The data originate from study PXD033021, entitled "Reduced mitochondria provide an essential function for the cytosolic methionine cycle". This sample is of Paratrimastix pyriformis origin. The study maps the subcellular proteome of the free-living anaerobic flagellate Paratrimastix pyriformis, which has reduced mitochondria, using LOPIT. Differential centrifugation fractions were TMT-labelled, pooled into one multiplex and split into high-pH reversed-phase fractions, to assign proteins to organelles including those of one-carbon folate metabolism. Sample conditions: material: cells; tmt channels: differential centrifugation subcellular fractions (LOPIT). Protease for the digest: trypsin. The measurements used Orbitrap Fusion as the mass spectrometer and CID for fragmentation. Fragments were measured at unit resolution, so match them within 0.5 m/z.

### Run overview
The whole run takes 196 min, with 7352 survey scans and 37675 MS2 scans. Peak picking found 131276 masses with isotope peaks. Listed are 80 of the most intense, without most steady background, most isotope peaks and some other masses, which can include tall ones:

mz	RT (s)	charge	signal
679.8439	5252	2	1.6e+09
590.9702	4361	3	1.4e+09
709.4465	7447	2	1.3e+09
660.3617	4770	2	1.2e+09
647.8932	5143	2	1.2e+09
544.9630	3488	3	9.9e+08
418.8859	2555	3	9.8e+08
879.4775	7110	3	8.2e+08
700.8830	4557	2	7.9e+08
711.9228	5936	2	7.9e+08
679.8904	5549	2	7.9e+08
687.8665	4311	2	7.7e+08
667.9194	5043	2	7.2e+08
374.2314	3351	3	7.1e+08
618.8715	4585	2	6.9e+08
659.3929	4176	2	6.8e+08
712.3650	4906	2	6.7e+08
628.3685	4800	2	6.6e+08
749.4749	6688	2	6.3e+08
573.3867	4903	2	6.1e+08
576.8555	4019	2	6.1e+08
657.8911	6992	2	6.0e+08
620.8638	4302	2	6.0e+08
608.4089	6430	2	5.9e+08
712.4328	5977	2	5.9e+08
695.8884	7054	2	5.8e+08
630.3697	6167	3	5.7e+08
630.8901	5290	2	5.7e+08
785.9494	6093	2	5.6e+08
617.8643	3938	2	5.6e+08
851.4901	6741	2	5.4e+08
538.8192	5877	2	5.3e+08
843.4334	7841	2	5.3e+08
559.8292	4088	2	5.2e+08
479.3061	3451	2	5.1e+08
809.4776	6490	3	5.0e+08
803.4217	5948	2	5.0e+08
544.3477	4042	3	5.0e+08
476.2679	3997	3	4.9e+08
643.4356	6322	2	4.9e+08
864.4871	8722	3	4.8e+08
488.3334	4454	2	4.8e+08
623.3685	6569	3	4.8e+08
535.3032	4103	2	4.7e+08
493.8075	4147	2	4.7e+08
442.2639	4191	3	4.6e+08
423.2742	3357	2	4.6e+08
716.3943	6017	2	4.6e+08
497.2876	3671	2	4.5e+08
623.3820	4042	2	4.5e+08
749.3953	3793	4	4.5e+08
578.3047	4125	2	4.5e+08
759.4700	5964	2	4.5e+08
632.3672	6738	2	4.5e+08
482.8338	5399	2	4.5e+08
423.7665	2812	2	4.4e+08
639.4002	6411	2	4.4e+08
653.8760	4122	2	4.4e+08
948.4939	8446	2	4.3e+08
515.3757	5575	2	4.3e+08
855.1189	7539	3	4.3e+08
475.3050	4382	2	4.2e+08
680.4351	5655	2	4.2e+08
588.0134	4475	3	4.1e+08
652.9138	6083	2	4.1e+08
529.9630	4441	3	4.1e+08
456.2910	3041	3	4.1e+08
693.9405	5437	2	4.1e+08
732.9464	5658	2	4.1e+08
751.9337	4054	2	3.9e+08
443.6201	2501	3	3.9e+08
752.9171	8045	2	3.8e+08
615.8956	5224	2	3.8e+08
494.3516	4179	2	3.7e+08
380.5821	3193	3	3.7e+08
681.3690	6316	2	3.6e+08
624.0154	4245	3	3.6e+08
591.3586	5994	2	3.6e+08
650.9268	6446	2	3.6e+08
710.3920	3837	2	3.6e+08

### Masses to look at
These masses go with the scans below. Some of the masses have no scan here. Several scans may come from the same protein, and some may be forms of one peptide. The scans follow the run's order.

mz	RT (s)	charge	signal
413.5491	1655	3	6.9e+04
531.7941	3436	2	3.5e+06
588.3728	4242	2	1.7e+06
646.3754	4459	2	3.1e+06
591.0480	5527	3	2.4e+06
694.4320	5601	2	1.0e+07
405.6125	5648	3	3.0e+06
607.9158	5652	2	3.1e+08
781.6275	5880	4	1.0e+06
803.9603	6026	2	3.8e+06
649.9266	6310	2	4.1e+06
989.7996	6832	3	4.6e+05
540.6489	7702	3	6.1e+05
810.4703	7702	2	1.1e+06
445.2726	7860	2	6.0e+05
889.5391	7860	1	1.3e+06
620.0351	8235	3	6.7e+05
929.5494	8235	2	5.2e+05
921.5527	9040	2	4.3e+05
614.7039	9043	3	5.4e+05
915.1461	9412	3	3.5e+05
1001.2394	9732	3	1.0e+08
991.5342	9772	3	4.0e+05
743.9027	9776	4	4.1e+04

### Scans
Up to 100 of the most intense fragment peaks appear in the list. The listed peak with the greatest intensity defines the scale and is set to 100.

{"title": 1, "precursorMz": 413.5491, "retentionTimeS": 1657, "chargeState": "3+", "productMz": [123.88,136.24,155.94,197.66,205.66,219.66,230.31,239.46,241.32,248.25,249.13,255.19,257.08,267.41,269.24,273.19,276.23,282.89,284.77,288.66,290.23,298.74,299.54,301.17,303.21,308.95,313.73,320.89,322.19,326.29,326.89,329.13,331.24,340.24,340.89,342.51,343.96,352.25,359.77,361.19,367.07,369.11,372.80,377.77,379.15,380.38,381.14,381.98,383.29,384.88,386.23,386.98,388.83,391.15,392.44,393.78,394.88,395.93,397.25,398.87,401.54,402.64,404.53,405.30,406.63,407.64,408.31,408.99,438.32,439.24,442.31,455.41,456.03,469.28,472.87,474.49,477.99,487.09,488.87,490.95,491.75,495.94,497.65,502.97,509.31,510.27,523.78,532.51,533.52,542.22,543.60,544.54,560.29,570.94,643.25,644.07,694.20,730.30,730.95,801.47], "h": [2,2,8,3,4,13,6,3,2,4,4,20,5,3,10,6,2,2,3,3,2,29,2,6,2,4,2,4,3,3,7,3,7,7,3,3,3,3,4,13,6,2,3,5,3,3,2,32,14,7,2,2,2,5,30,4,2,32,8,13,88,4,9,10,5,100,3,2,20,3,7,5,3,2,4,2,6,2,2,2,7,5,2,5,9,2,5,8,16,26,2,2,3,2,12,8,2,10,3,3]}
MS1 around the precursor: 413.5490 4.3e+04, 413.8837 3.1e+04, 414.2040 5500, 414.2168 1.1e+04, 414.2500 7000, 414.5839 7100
ID: [TMT6plex]-AHASTEGVTH, near certain
From: Phosphoglycerate kinase (PGK, A0SNX2)
Annotated peaks: 155.94 = y(1), 257.08 = y(2), 643.25 = y(6), 730.30 = y(7), 401.54 = y(8)++, 301.17 = b(1), 438.32 = b(2), 219.66 = b(2)++, 509.31 = b(3), 255.19 = b(3)++, 298.74 = b(4)++, 392.44 = y(8)-H2O++, 533.52 = b(9)-H2O++, 273.19 = a(1), 542.22 = y(5) or b(9)++, 407.64 = precursor-H2O+++, 439.24 = b(2) iso1, 510.27 = b(3) iso1

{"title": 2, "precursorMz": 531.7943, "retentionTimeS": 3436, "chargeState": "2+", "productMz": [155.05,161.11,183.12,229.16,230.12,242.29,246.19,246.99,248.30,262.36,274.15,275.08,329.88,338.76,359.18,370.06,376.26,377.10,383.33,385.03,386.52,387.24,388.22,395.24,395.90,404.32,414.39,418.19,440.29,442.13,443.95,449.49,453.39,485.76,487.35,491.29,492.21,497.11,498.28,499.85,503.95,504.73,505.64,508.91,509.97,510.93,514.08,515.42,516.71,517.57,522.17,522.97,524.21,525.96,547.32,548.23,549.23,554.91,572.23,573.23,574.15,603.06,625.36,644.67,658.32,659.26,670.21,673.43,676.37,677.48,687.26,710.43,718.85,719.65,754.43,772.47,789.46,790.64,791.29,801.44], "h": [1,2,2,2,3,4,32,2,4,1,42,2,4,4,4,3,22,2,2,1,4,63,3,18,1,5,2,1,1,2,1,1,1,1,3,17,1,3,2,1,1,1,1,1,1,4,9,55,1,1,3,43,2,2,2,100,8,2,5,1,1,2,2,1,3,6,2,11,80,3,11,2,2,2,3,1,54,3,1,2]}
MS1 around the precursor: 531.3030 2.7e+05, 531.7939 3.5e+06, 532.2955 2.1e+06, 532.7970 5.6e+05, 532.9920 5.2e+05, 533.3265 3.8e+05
ID: C[Carbamidomethyl]LLQGDK[TMT6plex], near certain
From: Phosphoglycerate kinase (PGK, A0SNX2)
Annotated peaks: 376.26 = y(1), 491.29 = y(2), 548.23 = y(3), 676.37 = y(4), 338.76 = y(4)++, 789.46 = y(5), 395.24 = y(5)++, 274.15 = b(2), 387.24 = b(3), 515.42 = b(4), 572.23 = b(5), 687.26 = b(6), 658.32 = y(4)-H2O, 246.19 = a(2), 522.97 = precursor-H2O++, 377.10 = y(1) iso1, 388.22 = b(3) iso1, 492.21 = y(2) iso1, 549.23 = y(3) iso1, 573.23 = b(5) iso1, 677.48 = y(4) iso1, 790.64 = y(5) iso1

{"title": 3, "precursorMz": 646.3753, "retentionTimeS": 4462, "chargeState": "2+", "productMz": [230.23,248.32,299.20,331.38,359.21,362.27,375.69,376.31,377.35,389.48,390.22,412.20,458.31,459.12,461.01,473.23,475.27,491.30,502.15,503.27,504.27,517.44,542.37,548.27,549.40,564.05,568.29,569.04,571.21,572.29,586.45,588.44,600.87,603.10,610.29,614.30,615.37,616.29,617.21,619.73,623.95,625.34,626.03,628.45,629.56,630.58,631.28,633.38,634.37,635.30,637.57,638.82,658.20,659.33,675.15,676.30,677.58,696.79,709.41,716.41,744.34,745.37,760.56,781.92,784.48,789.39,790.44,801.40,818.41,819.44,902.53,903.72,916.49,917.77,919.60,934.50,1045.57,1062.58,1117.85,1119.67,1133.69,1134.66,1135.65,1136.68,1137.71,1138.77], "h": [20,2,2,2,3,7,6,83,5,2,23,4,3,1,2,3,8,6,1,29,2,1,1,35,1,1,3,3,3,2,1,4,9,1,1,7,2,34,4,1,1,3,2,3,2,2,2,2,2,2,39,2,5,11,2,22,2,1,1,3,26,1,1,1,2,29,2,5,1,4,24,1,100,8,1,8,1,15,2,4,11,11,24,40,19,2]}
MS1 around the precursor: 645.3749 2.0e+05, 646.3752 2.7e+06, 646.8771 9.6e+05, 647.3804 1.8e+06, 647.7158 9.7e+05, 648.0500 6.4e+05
Against scan 2, this peptide measures about 229.16 Da heavier. Shared peaks include scan 2's y(1), y(2), y(3), y(4) and y(5). Moved by the same mass: that scan's b(2) to 503.27, b(3) to 616.29, b(4) to 744.34, b(5) to 801.40, b(6) to 916.49.
ID: [TMT6plex]-C[Carbamidomethyl]LLQGDK[TMT6plex], near certain
From: Phosphoglycerate kinase (PGK, A0SNX2)
Annotated peaks: 376.31 = y(1), 491.30 = y(2), 548.27 = y(3), 676.30 = y(4), 789.39 = y(5), 902.53 = y(6), 390.22 = b(1), 503.27 = b(2), 616.29 = b(3), 744.34 = b(4), 801.40 = b(5), 916.49 = b(6), 359.21 = y(1)-NH3, 473.23 = y(2)-H2O, 659.33 = y(4)-NH3, 362.27 = a(1), 475.27 = a(2), 588.44 = a(3), 716.41 = a(4), 637.57 = precursor-H2O++, 377.35 = y(1) iso1, 504.27 = b(2) iso1, 549.40 = y(3) iso1, 617.21 = b(3) iso1, 745.37 = b(4) iso1, 790.44 = y(5) iso1, 903.72 = y(6) iso1

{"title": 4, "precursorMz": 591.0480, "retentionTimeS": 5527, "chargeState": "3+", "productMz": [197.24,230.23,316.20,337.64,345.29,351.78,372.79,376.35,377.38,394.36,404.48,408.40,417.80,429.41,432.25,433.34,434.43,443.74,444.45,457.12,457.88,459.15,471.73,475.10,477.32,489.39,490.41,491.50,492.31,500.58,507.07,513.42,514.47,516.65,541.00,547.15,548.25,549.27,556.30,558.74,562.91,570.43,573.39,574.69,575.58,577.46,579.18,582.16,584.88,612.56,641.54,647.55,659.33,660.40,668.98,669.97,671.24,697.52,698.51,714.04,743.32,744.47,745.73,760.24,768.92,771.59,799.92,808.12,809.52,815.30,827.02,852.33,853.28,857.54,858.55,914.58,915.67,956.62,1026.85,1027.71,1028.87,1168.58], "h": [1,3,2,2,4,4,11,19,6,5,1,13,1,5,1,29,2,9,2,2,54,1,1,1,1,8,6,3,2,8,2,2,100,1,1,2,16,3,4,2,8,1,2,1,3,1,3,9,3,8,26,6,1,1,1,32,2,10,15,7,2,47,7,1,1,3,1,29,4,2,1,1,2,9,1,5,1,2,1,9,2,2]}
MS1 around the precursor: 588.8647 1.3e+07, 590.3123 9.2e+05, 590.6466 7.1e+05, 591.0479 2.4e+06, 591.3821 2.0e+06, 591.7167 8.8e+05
ID: [TMT6plex]-DK[TMT6plex]IVLPVDGK[TMT6plex], near certain
From: Phosphoglycerate kinase (PGK, A0SNX2)
Annotated peaks: 376.35 = y(1), 433.34 = y(2), 548.25 = y(3), 647.55 = y(4), 744.47 = y(5), 372.79 = y(5)++, 857.54 = y(6), 429.41 = y(6)++, 714.04 = y(9)++, 345.29 = b(1), 351.78 = b(2)++, 408.40 = b(3)++, 914.58 = b(4), 457.88 = b(4)++, 1027.71 = b(5), 514.47 = b(5)++, 562.91 = b(6)++, 612.56 = b(7)++, 669.97 = b(8)++, 698.51 = b(9)++, 377.38 = y(1) iso1, 434.43 = y(2) iso1, 549.27 = y(3) iso1, 858.55 = y(6) iso1, 915.67 = b(4) iso1, 1028.87 = b(5) iso1

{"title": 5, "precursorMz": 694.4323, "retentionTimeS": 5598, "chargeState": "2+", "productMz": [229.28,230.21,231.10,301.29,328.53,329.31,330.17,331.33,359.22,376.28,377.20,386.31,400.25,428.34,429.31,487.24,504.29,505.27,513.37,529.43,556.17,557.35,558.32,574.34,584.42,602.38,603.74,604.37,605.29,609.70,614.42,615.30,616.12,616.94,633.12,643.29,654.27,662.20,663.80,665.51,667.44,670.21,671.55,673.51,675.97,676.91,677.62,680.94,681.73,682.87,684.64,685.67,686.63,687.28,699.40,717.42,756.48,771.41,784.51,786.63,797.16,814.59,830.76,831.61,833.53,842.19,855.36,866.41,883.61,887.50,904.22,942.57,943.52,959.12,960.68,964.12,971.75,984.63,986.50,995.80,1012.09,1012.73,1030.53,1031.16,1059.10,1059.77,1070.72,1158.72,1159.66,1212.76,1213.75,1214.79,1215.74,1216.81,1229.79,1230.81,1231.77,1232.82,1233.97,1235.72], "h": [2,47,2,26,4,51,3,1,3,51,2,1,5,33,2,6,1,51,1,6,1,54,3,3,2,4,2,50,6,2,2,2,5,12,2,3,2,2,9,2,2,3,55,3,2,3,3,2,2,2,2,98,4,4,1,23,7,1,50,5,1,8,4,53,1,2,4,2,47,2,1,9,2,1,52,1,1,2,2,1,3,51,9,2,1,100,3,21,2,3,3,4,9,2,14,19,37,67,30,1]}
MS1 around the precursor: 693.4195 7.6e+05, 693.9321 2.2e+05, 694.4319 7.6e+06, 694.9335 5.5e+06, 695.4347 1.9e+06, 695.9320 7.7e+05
ID: [TMT6plex]-VVENLVQ[Deamidated]K[TMT6plex], near certain
From: Phosphoglycerate kinase (PGK, A0SNX2)
Annotated peaks: 376.28 = y(1), 505.27 = y(2), 604.37 = y(3), 717.42 = y(4), 831.61 = y(5), 960.68 = y(6), 1059.77 = y(7), 329.31 = b(1), 428.34 = b(2), 557.35 = b(3), 671.55 = b(4), 784.51 = b(5), 883.61 = b(6), 1012.73 = b(7), 814.59 = y(5)-NH3, 942.57 = y(6)-H2O, 654.27 = b(4)-NH3, 301.29 = a(1), 400.25 = a(2), 529.43 = a(3), 685.67 = precursor-H2O++, 377.20 = y(1) iso1, 429.31 = b(2) iso1, 558.32 = b(3) iso1, 605.29 = y(3) iso1

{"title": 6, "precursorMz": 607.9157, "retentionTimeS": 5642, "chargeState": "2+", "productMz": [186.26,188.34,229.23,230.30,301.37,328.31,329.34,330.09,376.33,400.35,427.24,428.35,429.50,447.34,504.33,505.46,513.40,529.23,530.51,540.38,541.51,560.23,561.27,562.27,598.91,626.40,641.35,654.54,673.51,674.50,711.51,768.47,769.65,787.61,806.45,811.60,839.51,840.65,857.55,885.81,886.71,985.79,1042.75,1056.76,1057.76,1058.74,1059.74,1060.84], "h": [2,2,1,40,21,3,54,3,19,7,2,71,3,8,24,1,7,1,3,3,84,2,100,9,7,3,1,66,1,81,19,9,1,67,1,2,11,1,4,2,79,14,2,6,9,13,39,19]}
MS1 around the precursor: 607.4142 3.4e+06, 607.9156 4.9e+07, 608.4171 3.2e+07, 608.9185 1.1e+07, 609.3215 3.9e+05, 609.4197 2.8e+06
ID: [TMT6plex]-VVILGGAK[TMT6plex], near certain
From: Phosphoglycerate kinase (PGK, A0SNX2)
Annotated peaks: 376.33 = y(1), 447.34 = y(2), 504.33 = y(3), 561.27 = y(4), 674.50 = y(5), 787.61 = y(6), 886.71 = y(7), 329.34 = b(1), 428.35 = b(2), 541.51 = b(3), 654.54 = b(4), 711.51 = b(5), 768.47 = b(6), 839.51 = b(7), 301.37 = a(1), 400.35 = a(2), 513.40 = a(3), 598.91 = precursor-H2O++, 429.50 = b(2) iso1, 505.46 = y(3) iso1, 562.27 = y(4) iso1, 840.65 = b(7) iso1

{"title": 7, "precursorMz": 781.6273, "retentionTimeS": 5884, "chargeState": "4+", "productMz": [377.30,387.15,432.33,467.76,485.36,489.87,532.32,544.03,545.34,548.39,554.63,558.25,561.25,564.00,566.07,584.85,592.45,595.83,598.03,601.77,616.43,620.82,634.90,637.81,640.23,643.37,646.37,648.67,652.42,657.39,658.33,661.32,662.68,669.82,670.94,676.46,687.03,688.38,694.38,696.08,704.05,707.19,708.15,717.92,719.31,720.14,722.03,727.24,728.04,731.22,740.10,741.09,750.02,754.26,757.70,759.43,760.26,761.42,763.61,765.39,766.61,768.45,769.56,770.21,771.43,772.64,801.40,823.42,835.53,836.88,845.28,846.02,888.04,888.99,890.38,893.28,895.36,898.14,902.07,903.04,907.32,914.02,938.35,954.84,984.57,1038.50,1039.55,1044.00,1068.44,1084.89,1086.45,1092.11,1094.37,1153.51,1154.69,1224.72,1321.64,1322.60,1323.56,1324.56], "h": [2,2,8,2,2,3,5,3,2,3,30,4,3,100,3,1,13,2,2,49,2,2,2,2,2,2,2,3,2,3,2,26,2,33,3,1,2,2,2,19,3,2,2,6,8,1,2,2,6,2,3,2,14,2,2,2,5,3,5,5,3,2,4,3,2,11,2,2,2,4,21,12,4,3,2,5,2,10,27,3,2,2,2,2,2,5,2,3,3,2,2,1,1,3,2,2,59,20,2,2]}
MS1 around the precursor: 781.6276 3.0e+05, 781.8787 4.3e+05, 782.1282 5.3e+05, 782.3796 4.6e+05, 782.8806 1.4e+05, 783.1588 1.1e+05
ID: [TMT6plex]-RVPGPVVEC[Carbamidomethyl]DVDHIPADMEAC[Carbamidomethyl]DIGSR, near certain
From: Phosphoglycerate kinase (PGK, A0SNX2)
Annotated peaks: 432.33 = y(4), 1038.50 = y(9), 1153.51 = y(10), 1224.72 = y(11), 1321.64 = y(12), 661.32 = y(12)++, 717.92 = y(13)++, 669.82 = b(10)++, 845.28 = b(13)++, 564.00 = b(13)+++, 902.07 = b(14)++, 601.77 = b(14)+++, 696.08 = b(17)+++, 898.14 = b(22)+++, 554.63 = a(3), 1039.55 = y(9) iso1, 1154.69 = y(10) iso1, 1322.60 = y(12) iso1

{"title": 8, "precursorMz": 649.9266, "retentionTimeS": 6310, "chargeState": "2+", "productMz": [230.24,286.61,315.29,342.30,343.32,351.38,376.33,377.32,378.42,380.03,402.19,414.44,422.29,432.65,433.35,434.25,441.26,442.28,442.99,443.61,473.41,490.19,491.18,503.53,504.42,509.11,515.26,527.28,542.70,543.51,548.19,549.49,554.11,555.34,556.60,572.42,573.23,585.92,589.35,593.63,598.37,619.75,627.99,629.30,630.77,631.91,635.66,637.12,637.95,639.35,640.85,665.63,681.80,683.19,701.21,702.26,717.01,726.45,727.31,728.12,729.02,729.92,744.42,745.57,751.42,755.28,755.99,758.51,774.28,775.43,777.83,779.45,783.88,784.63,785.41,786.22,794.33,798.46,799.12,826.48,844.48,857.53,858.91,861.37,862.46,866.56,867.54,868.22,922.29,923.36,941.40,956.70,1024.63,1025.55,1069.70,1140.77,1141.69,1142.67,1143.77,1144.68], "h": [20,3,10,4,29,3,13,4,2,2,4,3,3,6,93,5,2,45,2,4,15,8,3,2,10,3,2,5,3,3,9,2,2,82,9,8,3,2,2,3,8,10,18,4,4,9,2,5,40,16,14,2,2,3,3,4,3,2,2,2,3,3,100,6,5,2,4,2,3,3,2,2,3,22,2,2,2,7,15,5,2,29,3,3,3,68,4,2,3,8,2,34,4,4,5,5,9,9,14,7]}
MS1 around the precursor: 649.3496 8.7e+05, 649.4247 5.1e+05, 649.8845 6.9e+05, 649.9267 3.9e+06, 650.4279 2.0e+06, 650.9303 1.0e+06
Against scan 4, this peptide measures about 472.28 Da lighter. The peaks in common include scan 4's y(1), y(2), y(3), y(5) and y(6). Shifted by that mass: that scan's b(4) to 442.28 (b(2) here), b(5) to 555.34 (b(3) here).
ID: [TMT6plex]-IVLPVDGK[TMT6plex], near certain
From: Phosphoglycerate kinase (PGK, A0SNX2)
Annotated peaks: 376.33 = y(1), 433.35 = y(2), 548.19 = y(3), 744.42 = y(5), 857.53 = y(6), 956.70 = y(7), 343.32 = b(1), 442.28 = b(2), 555.34 = b(3), 751.42 = b(5), 866.56 = b(6), 629.30 = y(4)-H2O, 726.45 = y(5)-H2O, 315.29 = a(1), 414.44 = a(2), 640.85 = precursor-H2O++, 377.32 = y(1) iso1, 434.25 = y(2) iso1, 745.57 = y(5) iso1, 867.54 = b(6) iso1

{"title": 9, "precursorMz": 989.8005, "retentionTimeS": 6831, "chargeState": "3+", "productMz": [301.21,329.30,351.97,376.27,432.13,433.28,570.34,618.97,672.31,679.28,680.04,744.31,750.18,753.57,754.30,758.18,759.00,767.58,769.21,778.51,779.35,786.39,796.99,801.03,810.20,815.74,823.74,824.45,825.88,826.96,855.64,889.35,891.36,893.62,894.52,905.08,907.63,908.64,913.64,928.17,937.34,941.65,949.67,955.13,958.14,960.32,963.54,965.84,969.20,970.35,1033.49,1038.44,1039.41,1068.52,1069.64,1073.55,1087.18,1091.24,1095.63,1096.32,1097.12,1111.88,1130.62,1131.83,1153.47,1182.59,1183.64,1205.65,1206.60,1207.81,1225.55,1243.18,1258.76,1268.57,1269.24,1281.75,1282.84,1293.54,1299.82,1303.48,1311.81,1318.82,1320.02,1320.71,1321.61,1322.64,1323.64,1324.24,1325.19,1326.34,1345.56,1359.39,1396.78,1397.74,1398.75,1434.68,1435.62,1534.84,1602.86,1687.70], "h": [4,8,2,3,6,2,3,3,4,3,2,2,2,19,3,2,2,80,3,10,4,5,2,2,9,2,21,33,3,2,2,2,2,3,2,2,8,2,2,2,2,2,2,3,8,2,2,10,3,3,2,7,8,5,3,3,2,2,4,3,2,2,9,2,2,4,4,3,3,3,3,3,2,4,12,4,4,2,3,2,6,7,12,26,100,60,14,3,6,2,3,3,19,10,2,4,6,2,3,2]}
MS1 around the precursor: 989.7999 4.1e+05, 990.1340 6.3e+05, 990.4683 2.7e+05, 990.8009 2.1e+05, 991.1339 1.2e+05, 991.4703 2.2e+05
Against scan 7, the neutral mass is about 156.10 Da lighter. Shared peaks include scan 7's y(9), y(10) and y(12). Moved by the same mass, divided by the ion's charge: that scan's b(13)++ to 767.58 (b(12)++ here).
ID: [TMT6plex]-VPGPVVEC[Carbamidomethyl]DVDHIPADMEAC[Carbamidomethyl]DIGSR, near certain
From: Phosphoglycerate kinase (PGK, A0SNX2)
Annotated peaks: 1038.44 = y(9), 1153.47 = y(10), 1321.61 = y(12), 1434.68 = y(13), 786.39 = y(14)++, 893.62 = y(16)++, 1243.18 = y(22)++, 1320.02 = y(24)++, 329.30 = b(1), 907.63 = b(7), 1182.59 = b(9), 1281.75 = b(10), 1396.78 = b(11), 767.58 = b(12)++, 965.84 = b(16)++, 1268.57 = b(21)++, 1325.19 = b(22)++, 1206.60 = y(11)-H2O, 778.51 = y(7) or b(6), 908.64 = b(7) iso1, 1282.84 = b(10) iso1, 1322.64 = y(12) iso1, 1397.74 = b(11) iso1

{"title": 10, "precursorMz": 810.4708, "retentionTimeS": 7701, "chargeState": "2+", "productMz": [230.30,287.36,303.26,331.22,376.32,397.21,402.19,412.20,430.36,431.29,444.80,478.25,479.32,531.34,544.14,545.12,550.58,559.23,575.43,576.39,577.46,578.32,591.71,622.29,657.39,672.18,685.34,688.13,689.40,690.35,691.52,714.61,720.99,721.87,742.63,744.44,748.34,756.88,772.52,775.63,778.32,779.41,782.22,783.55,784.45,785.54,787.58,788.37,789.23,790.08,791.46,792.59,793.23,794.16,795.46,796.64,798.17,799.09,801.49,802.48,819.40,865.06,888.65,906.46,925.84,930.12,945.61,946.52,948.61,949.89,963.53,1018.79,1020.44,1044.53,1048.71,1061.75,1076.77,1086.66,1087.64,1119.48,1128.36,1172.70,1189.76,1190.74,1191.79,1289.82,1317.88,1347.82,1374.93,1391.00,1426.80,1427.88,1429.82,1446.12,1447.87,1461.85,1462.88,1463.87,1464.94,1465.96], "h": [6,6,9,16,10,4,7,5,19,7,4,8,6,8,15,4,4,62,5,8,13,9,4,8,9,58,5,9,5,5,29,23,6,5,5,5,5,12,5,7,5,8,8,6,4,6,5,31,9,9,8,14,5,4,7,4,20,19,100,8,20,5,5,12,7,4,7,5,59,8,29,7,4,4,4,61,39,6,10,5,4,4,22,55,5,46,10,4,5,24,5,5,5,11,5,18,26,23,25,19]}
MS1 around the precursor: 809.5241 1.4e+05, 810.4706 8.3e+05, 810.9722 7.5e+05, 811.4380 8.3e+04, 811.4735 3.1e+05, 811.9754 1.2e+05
ID: [TMT6plex]-TVELFSGIIQGAR, near certain
From: Phosphoglycerate kinase (PGK, A0SNX2)
Annotated peaks: 544.14 = y(5), 657.39 = y(6), 714.61 = y(7), 948.61 = y(9), 1061.75 = y(10), 1190.74 = y(11), 1289.82 = y(12), 331.22 = b(1), 430.36 = b(2), 559.23 = b(3), 672.18 = b(4), 819.40 = b(5), 906.46 = b(6), 963.53 = b(7), 1076.77 = b(8), 1189.76 = b(9), 1317.88 = b(10), 1374.93 = b(11), 1446.12 = b(12), 783.55 = y(8)-H2O, 412.20 = b(2)-H2O, 888.65 = b(6)-H2O, 945.61 = b(7)-H2O, 791.46 = a(5), 1048.71 = a(8), 303.26 = y(3) or a(1), 545.12 = y(5) iso1, 946.52 = b(7)-H2O iso1, 1191.79 = y(11) iso1

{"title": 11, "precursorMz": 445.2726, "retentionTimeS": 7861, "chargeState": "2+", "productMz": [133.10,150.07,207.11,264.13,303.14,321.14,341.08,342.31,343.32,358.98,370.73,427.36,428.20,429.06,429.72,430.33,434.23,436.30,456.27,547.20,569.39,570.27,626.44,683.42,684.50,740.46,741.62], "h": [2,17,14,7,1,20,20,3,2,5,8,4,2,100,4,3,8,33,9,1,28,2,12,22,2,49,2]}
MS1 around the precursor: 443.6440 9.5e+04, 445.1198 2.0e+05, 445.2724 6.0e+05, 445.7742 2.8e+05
ID: [TMT6plex]-LLIGGGM, near certain
From: Phosphoglycerate kinase (PGK, A0SNX2)
Annotated peaks: 150.07 = y(1), 207.11 = y(2), 264.13 = y(3), 321.14 = y(4), 434.23 = y(5), 456.27 = b(2), 569.39 = b(3), 626.44 = b(4), 683.42 = b(5), 740.46 = b(6), 133.10 = y(1)-NH3, 303.14 = y(4)-H2O, 436.30 = precursor-H2O++, 570.27 = b(3) iso1, 684.50 = b(5) iso1, 741.62 = b(6) iso1

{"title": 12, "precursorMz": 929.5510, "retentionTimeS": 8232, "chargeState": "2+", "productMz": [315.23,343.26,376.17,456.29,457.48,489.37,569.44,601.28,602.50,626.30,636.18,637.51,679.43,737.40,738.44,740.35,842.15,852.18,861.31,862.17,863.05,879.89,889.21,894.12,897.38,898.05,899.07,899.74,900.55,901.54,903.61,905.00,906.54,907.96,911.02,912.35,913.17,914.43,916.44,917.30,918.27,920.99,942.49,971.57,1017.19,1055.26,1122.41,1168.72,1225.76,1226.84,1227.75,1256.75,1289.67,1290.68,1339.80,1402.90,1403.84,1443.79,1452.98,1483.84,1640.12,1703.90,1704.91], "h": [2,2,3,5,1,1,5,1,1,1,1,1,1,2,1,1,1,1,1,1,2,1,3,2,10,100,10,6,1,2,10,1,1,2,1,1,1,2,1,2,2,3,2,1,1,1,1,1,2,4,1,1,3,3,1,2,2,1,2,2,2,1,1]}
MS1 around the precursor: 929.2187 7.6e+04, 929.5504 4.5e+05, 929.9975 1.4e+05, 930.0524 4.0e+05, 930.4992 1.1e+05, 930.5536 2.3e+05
Against scan 11, the neutral mass is about 968.56 Da heavier. The peaks in common include that scan's b(2) and b(3). Moved by the same mass: scan 11's y(4) to 1289.67 (y(10) here).
ID: [TMT6plex]-LLIGGGM[Oxidation]AYTFLK[TMT6plex], very likely
From: Phosphoglycerate kinase (PGK, A0SNX2)
Annotated peaks: 376.17 = y(1), 489.37 = y(2), 1289.67 = y(10), 343.26 = b(1), 456.29 = b(2), 569.44 = b(3), 457.48 = b(2) iso1

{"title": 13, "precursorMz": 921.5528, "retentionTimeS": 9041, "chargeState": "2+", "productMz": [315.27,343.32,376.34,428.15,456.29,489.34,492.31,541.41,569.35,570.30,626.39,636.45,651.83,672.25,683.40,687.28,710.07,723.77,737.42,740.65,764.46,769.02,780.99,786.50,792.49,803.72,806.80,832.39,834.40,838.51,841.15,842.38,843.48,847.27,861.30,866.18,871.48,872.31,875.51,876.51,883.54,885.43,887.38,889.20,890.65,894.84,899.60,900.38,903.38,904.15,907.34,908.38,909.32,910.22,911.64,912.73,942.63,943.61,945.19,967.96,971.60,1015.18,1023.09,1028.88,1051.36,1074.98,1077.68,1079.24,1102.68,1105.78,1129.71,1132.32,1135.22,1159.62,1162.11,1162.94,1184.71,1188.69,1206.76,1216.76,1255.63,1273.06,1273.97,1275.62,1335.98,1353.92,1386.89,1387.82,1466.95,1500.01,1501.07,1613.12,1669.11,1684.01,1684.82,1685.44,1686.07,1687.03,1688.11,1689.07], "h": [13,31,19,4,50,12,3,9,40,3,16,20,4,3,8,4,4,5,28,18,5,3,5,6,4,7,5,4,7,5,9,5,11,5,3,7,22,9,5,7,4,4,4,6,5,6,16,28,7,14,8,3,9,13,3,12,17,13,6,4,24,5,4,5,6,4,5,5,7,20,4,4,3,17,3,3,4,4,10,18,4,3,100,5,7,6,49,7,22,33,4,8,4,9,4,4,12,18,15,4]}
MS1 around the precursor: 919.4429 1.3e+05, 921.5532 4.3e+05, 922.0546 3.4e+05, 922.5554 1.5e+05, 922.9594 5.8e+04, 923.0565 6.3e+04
Compared with scan 12, this peptide measures about 16.00 Da lighter. Recurring here: that scan's b(1), b(2), b(3), y(1) and y(2). Shifted by that mass: scan 12's y(10) to 1273.97.
ID: [TMT6plex]-LLIGGGMAYTFLK[TMT6plex], near certain
From: Phosphoglycerate kinase (PGK, A0SNX2)
Annotated peaks: 376.34 = y(1), 489.34 = y(2), 636.45 = y(3), 737.42 = y(4), 900.38 = y(5), 971.60 = y(6), 1102.68 = y(7), 1159.62 = y(8), 1216.76 = y(9), 1273.97 = y(10), 1386.89 = y(11), 1500.01 = y(12), 343.32 = b(1), 456.29 = b(2), 569.35 = b(3), 626.39 = b(4), 683.40 = b(5), 740.65 = b(6), 871.48 = b(7), 942.63 = b(8), 1105.78 = b(9), 1206.76 = b(10), 1353.92 = b(11), 1466.95 = b(12), 883.54 = y(5)-NH3, 1255.63 = y(10)-H2O, 1188.69 = b(10)-H2O, 315.27 = a(1), 541.41 = a(3), 1077.68 = a(9), 912.73 = precursor-H2O++, 570.30 = b(3) iso1, 872.31 = b(7) iso1, 943.61 = b(8) iso1, 1387.82 = y(11) iso1, 1501.07 = y(12) iso1

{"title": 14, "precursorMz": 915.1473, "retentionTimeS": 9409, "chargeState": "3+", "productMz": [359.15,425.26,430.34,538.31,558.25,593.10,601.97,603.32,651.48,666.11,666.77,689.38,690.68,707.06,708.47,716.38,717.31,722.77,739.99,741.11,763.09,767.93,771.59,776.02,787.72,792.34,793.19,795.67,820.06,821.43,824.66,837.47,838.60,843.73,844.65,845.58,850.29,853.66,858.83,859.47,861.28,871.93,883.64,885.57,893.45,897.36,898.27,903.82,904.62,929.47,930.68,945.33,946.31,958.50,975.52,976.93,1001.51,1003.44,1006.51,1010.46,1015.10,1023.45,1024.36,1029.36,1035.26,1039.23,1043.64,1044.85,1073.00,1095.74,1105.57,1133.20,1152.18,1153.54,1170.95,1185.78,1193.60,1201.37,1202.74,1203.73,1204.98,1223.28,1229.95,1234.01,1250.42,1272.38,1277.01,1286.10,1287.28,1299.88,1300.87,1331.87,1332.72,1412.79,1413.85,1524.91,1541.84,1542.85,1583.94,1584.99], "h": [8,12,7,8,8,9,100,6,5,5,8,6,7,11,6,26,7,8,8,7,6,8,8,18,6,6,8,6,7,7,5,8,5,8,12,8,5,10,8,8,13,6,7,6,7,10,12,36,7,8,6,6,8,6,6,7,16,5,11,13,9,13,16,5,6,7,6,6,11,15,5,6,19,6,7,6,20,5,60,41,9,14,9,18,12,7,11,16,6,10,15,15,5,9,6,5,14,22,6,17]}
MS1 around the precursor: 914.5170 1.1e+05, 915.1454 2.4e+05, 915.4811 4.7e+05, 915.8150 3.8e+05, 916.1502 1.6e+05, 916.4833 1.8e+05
ID: TVVWNGPVGIFEIEPFNQGTQAIAR, near certain
From: Phosphoglycerate kinase (PGK, A0SNX2)
Annotated peaks: 430.34 = y(4), 716.38 = y(7), 844.65 = y(8), 958.50 = y(9), 1105.57 = y(10), 1202.74 = y(11), 601.97 = y(11)++, 1331.87 = y(12), 787.72 = y(14)++, 861.28 = y(15)++, 946.31 = y(17)++, 1073.00 = y(20)++, 1272.38 = y(23)++, 853.66 = b(8), 1023.45 = b(10), 1299.88 = b(12), 1412.79 = b(13), 707.06 = b(13)++, 1541.84 = b(14), 771.59 = b(14)++, 820.06 = b(15)++, 1006.51 = b(10)-NH3, 717.31 = y(7) iso1, 845.58 = y(8) iso1, 1203.73 = y(11) iso1, 1332.72 = y(12) iso1, 1413.85 = b(13) iso1

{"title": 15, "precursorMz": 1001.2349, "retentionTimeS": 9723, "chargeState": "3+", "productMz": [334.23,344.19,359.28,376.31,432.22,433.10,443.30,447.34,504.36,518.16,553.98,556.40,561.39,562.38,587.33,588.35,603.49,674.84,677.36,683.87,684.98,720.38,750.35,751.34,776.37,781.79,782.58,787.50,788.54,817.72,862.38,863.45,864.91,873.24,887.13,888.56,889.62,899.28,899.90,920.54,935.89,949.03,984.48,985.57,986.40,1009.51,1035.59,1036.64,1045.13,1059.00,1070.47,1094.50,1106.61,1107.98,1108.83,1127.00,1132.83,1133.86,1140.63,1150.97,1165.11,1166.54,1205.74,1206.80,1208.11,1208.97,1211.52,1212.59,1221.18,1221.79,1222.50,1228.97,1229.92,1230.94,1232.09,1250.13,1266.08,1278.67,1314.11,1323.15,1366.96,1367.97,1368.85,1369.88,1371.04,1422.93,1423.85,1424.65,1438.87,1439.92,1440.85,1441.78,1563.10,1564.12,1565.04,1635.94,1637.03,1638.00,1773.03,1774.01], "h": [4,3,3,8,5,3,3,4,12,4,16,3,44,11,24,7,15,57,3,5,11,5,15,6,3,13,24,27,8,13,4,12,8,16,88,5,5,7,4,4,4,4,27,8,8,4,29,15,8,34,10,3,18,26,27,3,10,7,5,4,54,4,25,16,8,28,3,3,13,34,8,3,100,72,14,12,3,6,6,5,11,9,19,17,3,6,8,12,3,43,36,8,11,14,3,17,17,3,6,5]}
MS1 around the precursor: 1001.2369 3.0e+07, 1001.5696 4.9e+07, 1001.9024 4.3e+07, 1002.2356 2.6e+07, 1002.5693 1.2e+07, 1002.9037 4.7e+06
Against scan 6, this peptide measures about 1786.87 Da heavier. Shared peaks include that scan's y(1), y(2), y(3), y(4), y(5) and y(6).
ID: [TMT6plex]-ELDYLGDAVYAPVHPFVVILGGAK[TMT6plex], near certain
From: Phosphoglycerate kinase (PGK, A0SNX2)
Annotated peaks: 376.31 = y(1), 447.34 = y(2), 504.36 = y(3), 561.39 = y(4), 674.84 = y(5), 787.50 = y(6), 1132.83 = y(9), 1229.92 = y(10), 1366.96 = y(11), 1563.10 = y(13), 817.72 = y(14)++, 899.28 = y(15)++, 984.48 = y(17)++, 1070.47 = y(19)++, 1127.00 = y(20)++, 1208.11 = y(21)++, 1266.08 = y(22)++, 359.28 = b(1), 587.33 = b(3), 750.35 = b(4), 863.45 = b(5), 920.54 = b(6), 1035.59 = b(7), 1106.61 = b(8), 553.98 = b(8)++, 1205.74 = b(9), 603.49 = b(9)++, 1368.85 = b(10), 684.98 = b(10)++, 1439.92 = b(11), 1635.94 = b(13), 1773.03 = b(14), 887.13 = b(14)++, 1059.00 = b(17)++, 1107.98 = b(18)++, 1165.11 = b(19)++, 1221.18 = b(20)++, 1250.13 = b(21)++, 562.38 = y(4) iso1, 588.35 = b(3) iso1, 751.34 = b(4) iso1, 788.54 = y(6) iso1, 1036.64 = b(7) iso1, 1133.86 = y(9) iso1, 1206.80 = b(9) iso1, 1230.94 = y(10) iso1, 1367.97 = y(11) iso1, 1369.88 = b(10) iso1, 1440.85 = b(11) iso1, 1637.03 = b(13) iso1, 1774.01 = b(14) iso1

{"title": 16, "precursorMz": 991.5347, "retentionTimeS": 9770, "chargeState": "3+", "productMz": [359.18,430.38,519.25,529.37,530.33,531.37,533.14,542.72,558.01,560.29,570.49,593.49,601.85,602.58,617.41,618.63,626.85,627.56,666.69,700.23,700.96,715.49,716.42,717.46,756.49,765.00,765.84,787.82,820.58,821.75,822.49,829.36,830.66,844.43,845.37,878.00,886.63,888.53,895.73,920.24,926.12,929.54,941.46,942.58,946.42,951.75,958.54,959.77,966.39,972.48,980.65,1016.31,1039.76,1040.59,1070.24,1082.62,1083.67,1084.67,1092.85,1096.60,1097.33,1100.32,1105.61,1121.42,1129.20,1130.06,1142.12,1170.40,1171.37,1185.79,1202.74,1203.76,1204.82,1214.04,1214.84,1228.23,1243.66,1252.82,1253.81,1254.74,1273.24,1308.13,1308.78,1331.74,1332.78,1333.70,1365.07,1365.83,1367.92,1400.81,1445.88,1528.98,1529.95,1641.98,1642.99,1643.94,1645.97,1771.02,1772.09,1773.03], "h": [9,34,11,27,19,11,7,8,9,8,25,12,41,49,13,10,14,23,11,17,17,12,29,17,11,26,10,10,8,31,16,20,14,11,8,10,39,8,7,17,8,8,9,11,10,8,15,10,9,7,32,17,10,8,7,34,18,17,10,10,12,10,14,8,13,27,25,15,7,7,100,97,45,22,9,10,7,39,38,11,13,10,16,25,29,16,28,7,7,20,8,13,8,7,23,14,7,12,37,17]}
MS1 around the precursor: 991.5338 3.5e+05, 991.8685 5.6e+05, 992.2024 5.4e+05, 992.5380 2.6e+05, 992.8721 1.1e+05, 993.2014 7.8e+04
Against scan 14, this peptide measures about 229.16 Da heavier. The peaks in common include scan 14's y(7), y(8), y(9), y(10), y(11), y(11)++, y(12) and y(14)++. Shifted by that mass, divided by the ion's charge: scan 14's b(8) to 1082.62, b(10) to 1252.82, b(12) to 1528.98, b(13) to 1641.98, b(13)++ to 821.75.
ID: [TMT6plex]-TVVWNGPVGIFEIEPFNQGTQAIAR, near certain
From: Phosphoglycerate kinase (PGK, A0SNX2)
Annotated peaks: 716.42 = y(7), 844.43 = y(8), 958.54 = y(9), 1105.61 = y(10), 1202.74 = y(11), 601.85 = y(11)++, 1331.74 = y(12), 666.69 = y(12)++, 787.82 = y(14)++, 529.37 = b(3), 715.49 = b(4), 886.63 = b(6), 1082.62 = b(8), 1252.82 = b(10), 1528.98 = b(12), 765.00 = b(12)++, 1641.98 = b(13), 821.75 = b(13)++, 1771.02 = b(14), 1129.20 = b(18)++, 1185.79 = y(11)-NH3, 359.18 = y(3) or y(7)++, 430.38 = y(4) or b(2), 717.46 = y(7) iso1, 1083.67 = b(8) iso1, 1253.81 = b(10) iso1, 1529.95 = b(12) iso1

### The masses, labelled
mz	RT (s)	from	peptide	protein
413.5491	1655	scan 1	[TMT6plex]-AHASTEGVTH	PGK
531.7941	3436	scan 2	C[Carbamidomethyl]LLQGDK[TMT6plex]	PGK
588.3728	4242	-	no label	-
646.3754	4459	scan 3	[TMT6plex]-C[Carbamidomethyl]LLQGDK[TMT6plex]	PGK
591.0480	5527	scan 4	[TMT6plex]-DK[TMT6plex]IVLPVDGK[TMT6plex]	PGK
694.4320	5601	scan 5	[TMT6plex]-VVENLVQ[Deamidated]K[TMT6plex]	PGK
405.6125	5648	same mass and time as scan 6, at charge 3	[TMT6plex]-VVILGGAK[TMT6plex]	PGK
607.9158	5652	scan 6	[TMT6plex]-VVILGGAK[TMT6plex]	PGK
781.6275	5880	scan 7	[TMT6plex]-RVPGPVVEC[Carbamidomethyl]DVDHIPADMEAC[Carbamidomethyl]DIGSR	PGK
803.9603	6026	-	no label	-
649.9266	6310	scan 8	[TMT6plex]-IVLPVDGK[TMT6plex]	PGK
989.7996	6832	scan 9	[TMT6plex]-VPGPVVEC[Carbamidomethyl]DVDHIPADMEAC[Carbamidomethyl]DIGSR	PGK
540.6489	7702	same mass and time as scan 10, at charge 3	[TMT6plex]-TVELFSGIIQGAR	PGK
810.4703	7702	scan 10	[TMT6plex]-TVELFSGIIQGAR	PGK
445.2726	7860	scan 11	[TMT6plex]-LLIGGGM	PGK
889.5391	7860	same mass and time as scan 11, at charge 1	[TMT6plex]-LLIGGGM	PGK
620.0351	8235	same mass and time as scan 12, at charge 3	[TMT6plex]-LLIGGGM[Oxidation]AYTFLK[TMT6plex]	PGK
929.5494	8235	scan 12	[TMT6plex]-LLIGGGM[Oxidation]AYTFLK[TMT6plex]	PGK
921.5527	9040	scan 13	[TMT6plex]-LLIGGGMAYTFLK[TMT6plex]	PGK
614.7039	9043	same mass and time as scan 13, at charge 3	[TMT6plex]-LLIGGGMAYTFLK[TMT6plex]	PGK
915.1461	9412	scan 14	TVVWNGPVGIFEIEPFNQGTQAIAR	PGK
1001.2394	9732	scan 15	[TMT6plex]-ELDYLGDAVYAPVHPFVVILGGAK[TMT6plex]	PGK
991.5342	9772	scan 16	[TMT6plex]-TVVWNGPVGIFEIEPFNQGTQAIAR	PGK
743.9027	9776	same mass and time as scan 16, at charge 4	[TMT6plex]-TVVWNGPVGIFEIEPFNQGTQAIAR	PGK

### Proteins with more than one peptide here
- Scans 1, 2, 3, 4, 5, 6, 7, 8, 9, 10, 11, 12, 13, 14, 15 and 16: 13 peptides of Phosphoglycerate kinase (PGK, A0SNX2). These scans cover residues 152-161, 176-199, 206-213, 217-229, 238-244, 257-266 and 277-340 of its 401 residues.